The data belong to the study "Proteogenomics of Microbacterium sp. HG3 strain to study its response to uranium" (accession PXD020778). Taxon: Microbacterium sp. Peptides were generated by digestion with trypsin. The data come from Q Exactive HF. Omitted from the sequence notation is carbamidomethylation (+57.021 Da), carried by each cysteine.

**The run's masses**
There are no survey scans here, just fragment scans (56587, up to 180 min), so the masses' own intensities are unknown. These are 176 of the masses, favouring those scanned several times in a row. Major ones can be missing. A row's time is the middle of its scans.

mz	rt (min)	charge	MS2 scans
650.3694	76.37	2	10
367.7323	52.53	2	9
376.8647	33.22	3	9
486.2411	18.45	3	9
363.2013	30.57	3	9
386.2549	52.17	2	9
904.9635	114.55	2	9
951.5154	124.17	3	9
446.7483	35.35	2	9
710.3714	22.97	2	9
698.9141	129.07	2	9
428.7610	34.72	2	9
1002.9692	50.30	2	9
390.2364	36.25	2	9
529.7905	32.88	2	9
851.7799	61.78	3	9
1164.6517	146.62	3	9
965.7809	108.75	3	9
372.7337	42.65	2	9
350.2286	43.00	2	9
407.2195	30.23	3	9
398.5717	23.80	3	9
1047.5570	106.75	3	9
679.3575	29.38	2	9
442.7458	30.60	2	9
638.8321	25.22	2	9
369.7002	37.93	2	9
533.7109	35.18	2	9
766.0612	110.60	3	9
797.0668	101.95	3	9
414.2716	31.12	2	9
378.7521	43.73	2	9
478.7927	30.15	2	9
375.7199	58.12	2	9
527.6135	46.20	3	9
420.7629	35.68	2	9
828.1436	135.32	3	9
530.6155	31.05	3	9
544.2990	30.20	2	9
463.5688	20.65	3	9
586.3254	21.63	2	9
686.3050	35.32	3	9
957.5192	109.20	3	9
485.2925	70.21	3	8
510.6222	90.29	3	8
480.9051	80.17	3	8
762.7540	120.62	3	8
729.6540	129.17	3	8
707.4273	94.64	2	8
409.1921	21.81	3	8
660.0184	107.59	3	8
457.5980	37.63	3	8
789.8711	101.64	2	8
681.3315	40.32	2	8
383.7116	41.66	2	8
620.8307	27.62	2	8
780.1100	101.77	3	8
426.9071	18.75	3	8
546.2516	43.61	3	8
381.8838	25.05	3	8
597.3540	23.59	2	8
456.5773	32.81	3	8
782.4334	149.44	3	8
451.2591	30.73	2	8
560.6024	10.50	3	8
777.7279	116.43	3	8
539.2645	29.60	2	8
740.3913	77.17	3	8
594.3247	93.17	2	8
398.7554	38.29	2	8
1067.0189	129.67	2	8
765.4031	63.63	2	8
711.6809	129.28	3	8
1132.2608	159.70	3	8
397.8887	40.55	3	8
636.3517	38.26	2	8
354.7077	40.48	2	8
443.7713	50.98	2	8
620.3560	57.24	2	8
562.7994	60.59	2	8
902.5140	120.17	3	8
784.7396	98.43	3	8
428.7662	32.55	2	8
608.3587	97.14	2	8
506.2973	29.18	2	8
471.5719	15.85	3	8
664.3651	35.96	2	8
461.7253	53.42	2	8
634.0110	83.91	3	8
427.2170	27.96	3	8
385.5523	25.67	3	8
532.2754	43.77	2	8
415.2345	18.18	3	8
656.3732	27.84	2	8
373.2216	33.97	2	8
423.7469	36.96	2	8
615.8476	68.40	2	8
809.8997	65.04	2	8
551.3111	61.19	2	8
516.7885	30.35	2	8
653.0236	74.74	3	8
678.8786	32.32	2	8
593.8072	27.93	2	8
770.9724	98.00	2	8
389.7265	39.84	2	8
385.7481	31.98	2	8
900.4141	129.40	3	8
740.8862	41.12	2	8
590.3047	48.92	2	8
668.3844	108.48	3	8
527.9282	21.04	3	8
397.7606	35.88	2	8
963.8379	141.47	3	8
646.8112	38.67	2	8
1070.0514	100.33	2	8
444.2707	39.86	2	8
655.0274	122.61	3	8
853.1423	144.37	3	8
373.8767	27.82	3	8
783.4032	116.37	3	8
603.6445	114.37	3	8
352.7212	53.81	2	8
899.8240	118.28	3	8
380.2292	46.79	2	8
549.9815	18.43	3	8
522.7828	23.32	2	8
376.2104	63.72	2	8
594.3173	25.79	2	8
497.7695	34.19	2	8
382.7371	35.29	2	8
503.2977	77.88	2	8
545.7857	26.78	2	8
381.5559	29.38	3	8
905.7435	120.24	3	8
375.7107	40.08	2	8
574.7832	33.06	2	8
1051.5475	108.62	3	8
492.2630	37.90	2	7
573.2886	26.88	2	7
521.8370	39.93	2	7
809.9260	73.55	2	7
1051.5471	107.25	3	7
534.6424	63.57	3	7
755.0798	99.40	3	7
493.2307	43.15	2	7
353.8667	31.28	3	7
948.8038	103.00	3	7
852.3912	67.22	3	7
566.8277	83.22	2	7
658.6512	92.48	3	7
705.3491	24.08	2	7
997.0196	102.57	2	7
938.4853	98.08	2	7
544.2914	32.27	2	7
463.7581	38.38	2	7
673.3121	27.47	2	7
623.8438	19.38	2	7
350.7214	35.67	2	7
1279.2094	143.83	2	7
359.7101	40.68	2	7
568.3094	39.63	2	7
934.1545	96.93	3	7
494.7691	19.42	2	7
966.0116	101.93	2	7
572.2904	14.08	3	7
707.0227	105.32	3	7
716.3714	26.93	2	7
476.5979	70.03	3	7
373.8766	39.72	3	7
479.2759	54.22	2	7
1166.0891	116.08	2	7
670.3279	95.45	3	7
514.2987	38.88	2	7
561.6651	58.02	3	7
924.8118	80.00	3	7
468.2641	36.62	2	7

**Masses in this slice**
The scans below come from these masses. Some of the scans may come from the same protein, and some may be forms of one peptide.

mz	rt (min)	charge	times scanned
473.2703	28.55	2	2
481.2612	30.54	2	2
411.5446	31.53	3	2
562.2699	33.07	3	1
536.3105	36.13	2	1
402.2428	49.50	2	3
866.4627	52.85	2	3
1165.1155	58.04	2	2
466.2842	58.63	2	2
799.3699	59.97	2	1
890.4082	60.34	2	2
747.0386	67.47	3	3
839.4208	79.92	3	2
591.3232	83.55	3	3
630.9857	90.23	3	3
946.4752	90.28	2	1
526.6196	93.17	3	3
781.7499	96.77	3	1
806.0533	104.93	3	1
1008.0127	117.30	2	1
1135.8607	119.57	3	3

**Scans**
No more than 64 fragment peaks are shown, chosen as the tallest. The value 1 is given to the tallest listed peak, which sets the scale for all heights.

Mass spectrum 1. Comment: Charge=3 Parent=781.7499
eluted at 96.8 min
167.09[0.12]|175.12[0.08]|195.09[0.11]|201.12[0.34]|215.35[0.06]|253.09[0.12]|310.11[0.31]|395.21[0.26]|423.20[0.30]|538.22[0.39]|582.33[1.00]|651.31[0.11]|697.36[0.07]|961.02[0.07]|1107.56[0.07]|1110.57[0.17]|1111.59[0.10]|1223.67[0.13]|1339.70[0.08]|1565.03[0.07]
Best candidate: DLGHDIPMLLLVGRDDPVGGPR at M+1
P(correct): 90%
Ions assigned:
167.09 internal-GH-CO
175.12 y1
195.09 internal-GH
201.12 a2
253.09 internal-HD
310.11 internal-GHD
395.21 a4
423.20 b4
538.22 b5
582.33 y6
651.31 b6
697.36 y7

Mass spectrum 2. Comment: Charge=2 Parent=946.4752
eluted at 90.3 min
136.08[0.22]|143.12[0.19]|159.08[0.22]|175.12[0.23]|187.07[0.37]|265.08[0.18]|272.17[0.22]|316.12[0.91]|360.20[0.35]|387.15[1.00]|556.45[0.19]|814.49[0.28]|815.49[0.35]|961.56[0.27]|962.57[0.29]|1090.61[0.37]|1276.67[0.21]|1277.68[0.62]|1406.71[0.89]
Best candidate: DAEAVEWEFPVFAKPR at M+1
P(correct): 99%
Ions assigned:
159.08 a2
175.12 y1
187.07 b2
272.17 y2
316.12 b3
387.15 b4
814.49 y7
815.49 y7 isotope
961.56 y8
1090.61 y9
1276.67 y10
1277.68 y10 isotope

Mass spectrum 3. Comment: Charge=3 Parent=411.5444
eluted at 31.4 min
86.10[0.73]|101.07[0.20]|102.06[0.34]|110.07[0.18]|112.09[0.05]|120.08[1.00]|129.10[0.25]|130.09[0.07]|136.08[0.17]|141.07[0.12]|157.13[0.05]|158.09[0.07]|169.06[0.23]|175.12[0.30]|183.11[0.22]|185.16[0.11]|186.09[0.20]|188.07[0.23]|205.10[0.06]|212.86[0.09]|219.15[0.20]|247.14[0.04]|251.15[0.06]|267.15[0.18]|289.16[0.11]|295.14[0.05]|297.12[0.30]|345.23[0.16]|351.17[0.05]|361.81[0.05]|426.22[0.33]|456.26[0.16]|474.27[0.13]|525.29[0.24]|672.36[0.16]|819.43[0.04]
Best candidate: EGQVFFVHNR
P(correct): 99%
Ions assigned:
101.07 immonium Q
102.06 a1
110.07 immonium H
112.09 immonium R-NH3
120.08 immonium F
158.09 y1-NH3
169.06 b2-H2O
175.12 y1
186.09 internal-GQ
219.15 internal-VF-CO
247.14 internal-VF
267.15 internal-FF-CO
289.16 y2
295.14 internal-FF
297.12 b3-H2O
426.22 y3
525.29 y4
672.36 y5
819.43 y6

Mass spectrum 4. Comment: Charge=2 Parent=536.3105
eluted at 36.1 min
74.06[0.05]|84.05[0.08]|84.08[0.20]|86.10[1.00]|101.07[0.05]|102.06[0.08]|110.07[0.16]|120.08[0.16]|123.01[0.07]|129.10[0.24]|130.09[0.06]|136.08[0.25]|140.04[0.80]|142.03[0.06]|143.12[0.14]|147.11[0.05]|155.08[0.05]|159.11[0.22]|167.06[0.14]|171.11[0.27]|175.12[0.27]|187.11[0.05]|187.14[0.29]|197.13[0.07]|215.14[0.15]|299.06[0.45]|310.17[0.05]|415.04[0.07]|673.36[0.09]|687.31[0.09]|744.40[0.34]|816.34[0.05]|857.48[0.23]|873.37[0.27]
Best candidate: LTIAQEQLR
P(correct): 98%
Ions assigned:
74.06 immonium T
84.05 immonium E-H2O
86.10 immonium L/I
101.07 immonium Q
102.06 immonium E
175.12 y1
187.14 a2
197.13 b2-H2O
215.14 b2
673.36 y5
744.40 y6
857.48 y7

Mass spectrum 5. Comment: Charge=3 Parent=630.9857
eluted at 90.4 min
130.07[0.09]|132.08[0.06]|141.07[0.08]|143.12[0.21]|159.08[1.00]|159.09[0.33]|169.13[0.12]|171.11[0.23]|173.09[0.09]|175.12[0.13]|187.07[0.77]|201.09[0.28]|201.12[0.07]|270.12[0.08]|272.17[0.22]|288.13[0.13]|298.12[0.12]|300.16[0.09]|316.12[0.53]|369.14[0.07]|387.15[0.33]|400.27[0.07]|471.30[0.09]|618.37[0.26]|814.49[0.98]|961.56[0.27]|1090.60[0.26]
Best candidate: DAEAVEWEFPVFAKPR
P(correct): 99%
Ions assigned:
143.12 internal-AV-CO
159.08 a2
159.09 immonium W
171.11 internal-AV
173.09 internal-AE-CO
175.12 y1
187.07 b2
201.09 internal-AE
272.17 y2
300.16 internal-EAV
316.12 b3
369.14 b4-H2O
387.15 b4
471.30 y4
618.37 y5
814.49 y7
961.56 y8
1090.60 y9

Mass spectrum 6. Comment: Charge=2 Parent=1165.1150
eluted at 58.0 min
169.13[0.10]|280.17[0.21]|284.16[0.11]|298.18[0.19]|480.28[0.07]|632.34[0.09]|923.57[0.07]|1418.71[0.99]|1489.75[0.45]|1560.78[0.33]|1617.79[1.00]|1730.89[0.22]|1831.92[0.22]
Best candidate: VTTPVTIGAAPEFEQRPYGPAK
P(correct): 90%
Ions assigned:
284.16 b3-H2O
298.18 y3-NH3
480.28 b5-H2O
632.34 y6
1418.71 y12
1489.75 y13
1560.78 y14
1617.79 y15
1730.89 y16
1831.92 y17

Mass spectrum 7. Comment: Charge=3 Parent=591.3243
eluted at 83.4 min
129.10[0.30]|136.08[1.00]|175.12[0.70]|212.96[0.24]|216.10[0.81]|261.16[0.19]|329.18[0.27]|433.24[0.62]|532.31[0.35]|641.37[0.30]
Best candidate: TNILQAIGSGADVVTANK
P(correct): 90%
Ions assigned:
129.10 y1-H2O
216.10 b2
261.16 y2
329.18 b3
433.24 y4
532.31 y5
641.37 b6

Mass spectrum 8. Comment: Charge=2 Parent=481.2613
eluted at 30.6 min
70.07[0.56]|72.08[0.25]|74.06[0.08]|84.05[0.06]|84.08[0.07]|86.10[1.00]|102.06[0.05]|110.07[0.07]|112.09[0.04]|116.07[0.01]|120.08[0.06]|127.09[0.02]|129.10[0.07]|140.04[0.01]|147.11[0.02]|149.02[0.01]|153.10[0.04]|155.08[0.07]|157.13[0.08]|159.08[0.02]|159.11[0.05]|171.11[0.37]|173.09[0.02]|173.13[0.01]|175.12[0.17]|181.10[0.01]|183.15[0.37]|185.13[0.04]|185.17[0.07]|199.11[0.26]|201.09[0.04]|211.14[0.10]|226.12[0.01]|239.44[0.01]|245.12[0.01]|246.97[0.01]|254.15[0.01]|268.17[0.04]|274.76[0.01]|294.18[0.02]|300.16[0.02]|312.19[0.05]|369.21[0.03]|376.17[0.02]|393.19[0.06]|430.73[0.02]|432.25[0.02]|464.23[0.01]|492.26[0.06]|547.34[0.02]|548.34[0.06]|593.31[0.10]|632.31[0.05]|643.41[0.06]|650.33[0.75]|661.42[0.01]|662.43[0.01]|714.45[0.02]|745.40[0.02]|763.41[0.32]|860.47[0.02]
Best candidate: TPIGTVMSR
P(correct): 99%
Ions assigned:
70.07 immonium P
72.08 immonium V
74.06 a1
86.10 immonium L/I
112.09 immonium R-NH3
159.08 internal-GT
171.11 a2
175.12 y1
181.10 b2-H2O
183.15 internal-PI-CO
199.11 b2
211.14 internal-PI
245.12 y2-NH3
268.17 internal-PIG
294.18 b3-H2O
312.19 b3
369.21 b4
376.17 y3-NH3
393.19 y3
430.73 y8 2+
492.26 y4
593.31 y5
632.31 y6-H2O
650.33 y6
745.40 y7-H2O
763.41 y7
860.47 y8

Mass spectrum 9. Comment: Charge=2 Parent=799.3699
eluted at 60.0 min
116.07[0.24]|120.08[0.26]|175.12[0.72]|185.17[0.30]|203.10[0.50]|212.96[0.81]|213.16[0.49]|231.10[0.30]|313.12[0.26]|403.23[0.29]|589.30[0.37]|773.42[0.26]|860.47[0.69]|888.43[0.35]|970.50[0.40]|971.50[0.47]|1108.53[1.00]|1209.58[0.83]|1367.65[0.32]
Best candidate: TEGTTGYDALADIDR
P(correct): 99%
Ions assigned:
175.12 y1
203.10 a2
231.10 b2
403.23 y3
589.30 y5
773.42 y7
888.43 y8
1108.53 y10
1209.58 y11
1367.65 y13

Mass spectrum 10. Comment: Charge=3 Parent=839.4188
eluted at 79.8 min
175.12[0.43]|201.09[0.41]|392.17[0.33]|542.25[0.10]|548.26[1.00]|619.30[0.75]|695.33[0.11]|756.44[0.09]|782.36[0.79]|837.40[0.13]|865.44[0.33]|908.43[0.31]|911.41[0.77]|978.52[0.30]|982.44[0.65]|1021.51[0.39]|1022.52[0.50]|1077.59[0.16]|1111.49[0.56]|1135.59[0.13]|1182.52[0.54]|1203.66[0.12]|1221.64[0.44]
Best candidate: LESVHEGILVSGIAEAEYAGVCGR
P(correct): 99%
Ions assigned:
175.12 y1
201.09 internal-AE
392.17 y3
548.26 y5
619.30 y6
695.33 b6
782.36 y7
865.44 b8
911.41 y8
978.52 b9
982.44 y9
1077.59 b10
1111.49 y10
1182.52 y11
1203.66 b12-H2O
1221.64 b12

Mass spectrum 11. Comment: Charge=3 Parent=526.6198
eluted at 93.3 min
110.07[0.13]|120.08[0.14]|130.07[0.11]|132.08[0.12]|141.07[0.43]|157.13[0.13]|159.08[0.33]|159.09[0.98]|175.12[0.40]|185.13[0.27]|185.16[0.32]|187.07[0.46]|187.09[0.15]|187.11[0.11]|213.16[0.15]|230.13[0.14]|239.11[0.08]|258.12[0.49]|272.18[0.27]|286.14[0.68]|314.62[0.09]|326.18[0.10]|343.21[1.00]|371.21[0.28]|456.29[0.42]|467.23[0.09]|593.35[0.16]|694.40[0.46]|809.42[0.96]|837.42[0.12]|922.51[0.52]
Best candidate: ADVLAWLDTHIPAR
P(correct): 99%
Ions assigned:
110.07 immonium H
157.13 internal-LA-CO
159.08 a2
159.09 immonium W
175.12 y1
185.13 internal-LA
185.16 internal-VL-CO
187.07 b2
213.16 internal-VL
230.13 internal-AW-CO
239.11 internal-TH
258.12 internal-AW
286.14 b3
326.18 y3-NH3
343.21 y3
371.21 internal-LAW
456.29 y4
467.23 internal-LDTH
593.35 y5
694.40 y6
809.42 y7
922.51 y8

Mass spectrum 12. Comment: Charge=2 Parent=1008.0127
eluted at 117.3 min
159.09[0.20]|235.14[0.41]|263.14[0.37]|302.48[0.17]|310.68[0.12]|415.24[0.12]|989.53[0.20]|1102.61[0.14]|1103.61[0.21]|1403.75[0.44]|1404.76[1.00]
Best candidate: VYSFDPGFIETASALIER
P(correct): 60%
Ions assigned:
235.14 a2
263.14 b2
989.53 y9
1102.61 y10
1403.75 y13

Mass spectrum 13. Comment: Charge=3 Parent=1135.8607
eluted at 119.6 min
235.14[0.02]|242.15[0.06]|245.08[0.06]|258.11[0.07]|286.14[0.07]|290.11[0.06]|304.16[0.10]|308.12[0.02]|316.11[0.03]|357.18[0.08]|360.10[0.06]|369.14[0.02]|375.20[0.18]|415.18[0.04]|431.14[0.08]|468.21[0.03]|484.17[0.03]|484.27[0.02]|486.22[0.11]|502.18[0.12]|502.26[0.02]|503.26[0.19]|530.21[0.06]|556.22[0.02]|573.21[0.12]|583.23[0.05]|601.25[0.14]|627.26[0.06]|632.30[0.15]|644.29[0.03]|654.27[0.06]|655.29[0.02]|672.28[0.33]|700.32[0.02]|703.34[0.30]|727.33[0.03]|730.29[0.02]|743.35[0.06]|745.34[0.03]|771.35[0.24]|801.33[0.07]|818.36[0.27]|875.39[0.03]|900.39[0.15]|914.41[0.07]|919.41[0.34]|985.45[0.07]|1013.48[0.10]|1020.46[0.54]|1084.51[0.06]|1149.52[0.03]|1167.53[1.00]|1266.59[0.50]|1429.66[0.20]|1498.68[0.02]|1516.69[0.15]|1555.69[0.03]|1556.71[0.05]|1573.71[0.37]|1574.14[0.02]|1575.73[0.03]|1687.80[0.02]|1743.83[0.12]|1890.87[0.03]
Best candidate: VADEDAAVELANDTTFGLGSYVFTTDAEQAER
P(correct): 99%
Ions assigned:
242.15 internal-AAV
245.08 internal-DE
258.11 internal-EQ
286.14 b3
290.11 internal-GSY-H2O
304.16 y2
308.12 internal-GSY
316.11 internal-ADE
357.18 internal-DAAV
360.10 internal-DED
375.20 y3
415.18 b4
431.14 internal-ADED
503.26 y4
530.21 b5
583.23 b6-H2O
601.25 b6
632.30 y5
644.29 a7
654.27 b7-H2O
672.28 b7
703.34 y6
743.35 a8
771.35 b8
818.36 y7
900.39 b9
919.41 y8
1013.48 b10
1020.46 y9
1084.51 b11
1149.52 y10-H2O
1167.53 y10
1266.59 y11
1429.66 y12
1516.69 y13
1555.69 y14-H2O
1556.71 y14-H2O isotope
1573.71 y14
1743.83 y16
1890.87 y17

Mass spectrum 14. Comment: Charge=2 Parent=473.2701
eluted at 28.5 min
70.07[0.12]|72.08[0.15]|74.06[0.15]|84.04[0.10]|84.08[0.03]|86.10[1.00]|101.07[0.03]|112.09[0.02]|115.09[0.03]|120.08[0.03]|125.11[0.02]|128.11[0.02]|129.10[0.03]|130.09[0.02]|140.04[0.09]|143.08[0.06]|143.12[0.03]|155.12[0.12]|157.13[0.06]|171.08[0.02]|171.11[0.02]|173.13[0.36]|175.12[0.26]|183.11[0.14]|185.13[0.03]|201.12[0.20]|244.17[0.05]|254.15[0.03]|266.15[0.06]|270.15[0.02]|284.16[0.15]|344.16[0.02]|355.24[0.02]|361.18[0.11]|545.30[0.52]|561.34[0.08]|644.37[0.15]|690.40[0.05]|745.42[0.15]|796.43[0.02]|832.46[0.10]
Best candidate: LSTVAIADR
P(correct): 99%
Ions assigned:
72.08 immonium V
74.06 immonium T
86.10 immonium L/I
112.09 immonium R-NH3
143.12 internal-VA-CO
157.13 internal-AI-CO
171.11 internal-VA
173.13 a2
175.12 y1
183.11 b2-H2O
185.13 internal-AI
201.12 b2
284.16 b3-H2O
344.16 y3-NH3
361.18 y3
545.30 y5
644.37 y6
745.42 y7
832.46 y8

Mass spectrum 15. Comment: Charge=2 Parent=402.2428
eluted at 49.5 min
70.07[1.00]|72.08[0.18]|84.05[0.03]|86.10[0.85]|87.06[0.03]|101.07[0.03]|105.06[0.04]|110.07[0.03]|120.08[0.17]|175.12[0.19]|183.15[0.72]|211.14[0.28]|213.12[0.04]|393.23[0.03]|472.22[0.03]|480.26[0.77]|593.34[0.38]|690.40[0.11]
Best candidate: LPISFAR
P(correct): 99%
Ions assigned:
70.07 immonium P
86.10 immonium L/I
120.08 immonium F
175.12 y1
183.15 a2
211.14 b2
393.23 y3
480.26 y4
593.34 y5

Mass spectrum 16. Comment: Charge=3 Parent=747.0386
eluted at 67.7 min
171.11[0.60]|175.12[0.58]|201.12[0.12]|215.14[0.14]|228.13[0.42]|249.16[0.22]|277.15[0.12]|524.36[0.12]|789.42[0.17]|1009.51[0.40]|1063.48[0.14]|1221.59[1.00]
Best candidate: AVGADGFISSLPDGYGTDVNKR
P(correct): 90%
Ions assigned:
171.11 b2
175.12 y1
201.12 internal-IS
228.13 b3
789.42 y7
1009.51 y9
1221.59 y11

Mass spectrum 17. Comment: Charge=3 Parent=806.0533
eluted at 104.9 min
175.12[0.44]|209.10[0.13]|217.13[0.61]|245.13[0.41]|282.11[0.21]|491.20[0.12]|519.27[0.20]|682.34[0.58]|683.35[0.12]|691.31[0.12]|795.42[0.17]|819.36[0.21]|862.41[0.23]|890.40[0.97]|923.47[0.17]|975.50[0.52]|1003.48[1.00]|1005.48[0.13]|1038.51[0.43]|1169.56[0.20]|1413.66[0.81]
Best candidate: REFEEQAIPFMDQLYAAAMR
P(correct): 50%
Not ruled out: REFEEQALPFMDQLYAAAMR (50%)
Ions assigned under the best match:
175.12 y1
217.13 internal-PF-CO
245.13 internal-PF
491.20 internal-PFMD
519.27 y5
682.34 y6
691.31 b5
795.42 y7
819.36 b6
862.41 a7
890.40 b7
923.47 y8
975.50 a8
1003.48 b8
1038.51 y9
1169.56 y10
1413.66 y12

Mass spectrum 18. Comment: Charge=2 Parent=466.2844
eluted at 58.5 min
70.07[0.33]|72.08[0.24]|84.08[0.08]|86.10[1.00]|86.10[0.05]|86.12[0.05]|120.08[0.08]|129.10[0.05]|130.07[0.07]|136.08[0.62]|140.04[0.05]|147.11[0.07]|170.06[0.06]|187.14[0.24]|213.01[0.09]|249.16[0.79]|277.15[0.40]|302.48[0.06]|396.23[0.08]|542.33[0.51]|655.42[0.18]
Best candidate: LYLPGLQK
P(correct): 90%
Ions assigned:
70.07 immonium P
84.08 immonium K-NH3
86.10 immonium L/I
129.10 y1-H2O
136.08 immonium Y
147.11 y1
249.16 a2
277.15 b2
396.23 internal-PGLQ
542.33 y5
655.42 y6

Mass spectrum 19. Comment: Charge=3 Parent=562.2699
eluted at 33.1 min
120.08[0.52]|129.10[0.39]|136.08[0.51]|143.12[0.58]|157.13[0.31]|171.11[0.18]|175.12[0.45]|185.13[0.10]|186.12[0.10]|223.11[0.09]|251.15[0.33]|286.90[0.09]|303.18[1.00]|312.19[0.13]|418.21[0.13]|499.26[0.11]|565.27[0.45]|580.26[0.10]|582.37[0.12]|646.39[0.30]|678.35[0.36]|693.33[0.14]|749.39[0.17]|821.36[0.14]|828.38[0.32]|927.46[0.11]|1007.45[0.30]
Best candidate: RKDYDEEALFDQR
P(correct): 99%
Ions assigned:
120.08 immonium F
136.08 immonium Y
157.13 internal-AL-CO
175.12 y1
185.13 internal-AL
303.18 y2
418.21 y3
565.27 y4
678.35 y5
749.39 y6
1007.45 b8

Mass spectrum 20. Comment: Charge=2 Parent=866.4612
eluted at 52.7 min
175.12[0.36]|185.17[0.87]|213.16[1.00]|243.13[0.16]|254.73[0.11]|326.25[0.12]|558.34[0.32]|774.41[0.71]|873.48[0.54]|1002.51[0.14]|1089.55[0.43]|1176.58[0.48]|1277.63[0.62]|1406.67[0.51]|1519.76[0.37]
Best candidate: IVIETSSEVSEGNVIR
P(correct): 99%
Ions assigned:
175.12 y1
185.17 a2
213.16 b2
243.13 internal-IE
326.25 b3
558.34 y5
774.41 y7
873.48 y8
1002.51 y9
1089.55 y10
1176.58 y11
1277.63 y12
1406.67 y13
1519.76 y14

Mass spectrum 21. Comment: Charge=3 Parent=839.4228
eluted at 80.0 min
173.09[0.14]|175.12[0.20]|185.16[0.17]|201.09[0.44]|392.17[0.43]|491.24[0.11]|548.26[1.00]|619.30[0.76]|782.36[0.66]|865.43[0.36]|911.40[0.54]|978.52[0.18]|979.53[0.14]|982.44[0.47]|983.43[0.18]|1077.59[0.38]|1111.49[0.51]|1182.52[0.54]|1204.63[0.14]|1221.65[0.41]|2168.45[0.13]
The same precursor as scan 10 and at about the same time. The peaks in common include scan 10's y3, y5, y6, y7, y8, y9, y10 and y11.
Best candidate: LESVHEGILVSGIAEAEYAGVCGR
P(correct): 99%
Ions assigned:
173.09 internal-AE-CO
175.12 y1
201.09 internal-AE
392.17 y3
491.24 y4
548.26 y5
619.30 y6
782.36 y7
865.43 b8
911.40 y8
978.52 b9
982.44 y9
1077.59 b10
1111.49 y10
1182.52 y11
1221.65 b12

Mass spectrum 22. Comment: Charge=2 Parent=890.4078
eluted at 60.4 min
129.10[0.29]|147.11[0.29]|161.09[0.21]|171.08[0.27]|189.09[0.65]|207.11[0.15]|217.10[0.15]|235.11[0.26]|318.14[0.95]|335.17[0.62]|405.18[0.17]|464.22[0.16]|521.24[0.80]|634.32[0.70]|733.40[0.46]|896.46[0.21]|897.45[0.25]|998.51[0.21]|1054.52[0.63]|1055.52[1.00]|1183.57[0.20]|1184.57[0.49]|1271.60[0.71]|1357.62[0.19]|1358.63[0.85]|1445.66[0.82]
Best candidate: STFSSSEGTYVLGEGMK
P(correct): 99%
Ions assigned:
129.10 y1-H2O
147.11 y1
161.09 a2
171.08 b2-H2O
189.09 b2
207.11 internal-FS-CO
217.10 internal-FS-H2O
235.11 internal-FS
318.14 b3-H2O
335.17 y3
405.18 b4-H2O
464.22 y4
521.24 y5
634.32 y6
733.40 y7
896.46 y8
1054.52 y10
1183.57 y11
1357.62 y13
1445.66 b14

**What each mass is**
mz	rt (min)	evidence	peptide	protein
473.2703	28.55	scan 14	LSTVAIADR	ABC transporter ATP-binding protein (A0AAJ5VCY7)
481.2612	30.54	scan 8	TPIGTVMSR	Sigma-70 family RNA polymerase sigma factor (A0ACD4BC03)
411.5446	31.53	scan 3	EGQVFFVHNR	-
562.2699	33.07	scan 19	RKDYDEEALFDQR	-
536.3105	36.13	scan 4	LTIAQEQLR	-
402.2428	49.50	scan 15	LPISFAR	Glycoside hydrolase family 3 C-terminal domain-containing protein (A0ACD4B782)
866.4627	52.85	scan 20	IVIETSSEVSEGNVIR	-
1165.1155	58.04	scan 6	VTTPVTIGAAPEFEQRPYGPAK	Glycine/betaine ABC transporter permease (A0A4Y4B4G6)
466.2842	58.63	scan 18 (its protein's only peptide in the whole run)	LYLPGLQK	Oxidoreductase (A0A147EYB7) (rests on one peptide)
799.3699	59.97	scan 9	TEGTTGYDALADIDR	-
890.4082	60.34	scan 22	STFSSSEGTYVLGEGMK	-
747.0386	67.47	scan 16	AVGADGFISSLPDGYGTDVNKR	ABC transporter ATP-binding protein (A0AAJ5VCY7)
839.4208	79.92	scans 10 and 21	LESVHEGILVSGIAEAEYAGVCGR	-
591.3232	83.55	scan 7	TNILQAIGSGADVVTANK	-
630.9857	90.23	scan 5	DAEAVEWEFPVFAKPR	-
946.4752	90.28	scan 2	DAEAVEWEFPVFAKPR at M+1	-
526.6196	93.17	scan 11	ADVLAWLDTHIPAR	a variant or close relative of Lysophospholipase (A0ACD4BC47)
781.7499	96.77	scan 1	DLGHDIPMLLLVGRDDPVGGPR at M+1	Lysophospholipase (A0ACD4BC47)
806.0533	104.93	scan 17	REFEEQAIPFMDQLYAAAMR (I or L uncertain)	Sigma-70 family RNA polymerase sigma factor (A0ACD4BC03)
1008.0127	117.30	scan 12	VYSFDPGFIETASALIER (uncertain)	-
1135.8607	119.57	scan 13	VADEDAAVELANDTTFGLGSYVFTTDAEQAER	-

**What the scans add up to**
- Scans 1 and 11: 2 peptides of Lysophospholipase (NMQ05_15855, A0ACD4BC47, Microbacterium maritypicum) or of its close relatives.
- Scans 8 and 17: 2 peptides of Sigma-70 family RNA polymerase sigma factor (NMQ05_11200, A0ACD4BC03, Microbacterium maritypicum). These scans cover residues 16-35 and 164-172 of its 202 residues.
- Scans 14 and 16: 2 peptides of ABC transporter ATP-binding protein (PWF71_04830, A0AAJ5VCY7, Microbacterium maritypicum). These scans cover residues 476-497 and 559-567 of its 604 residues.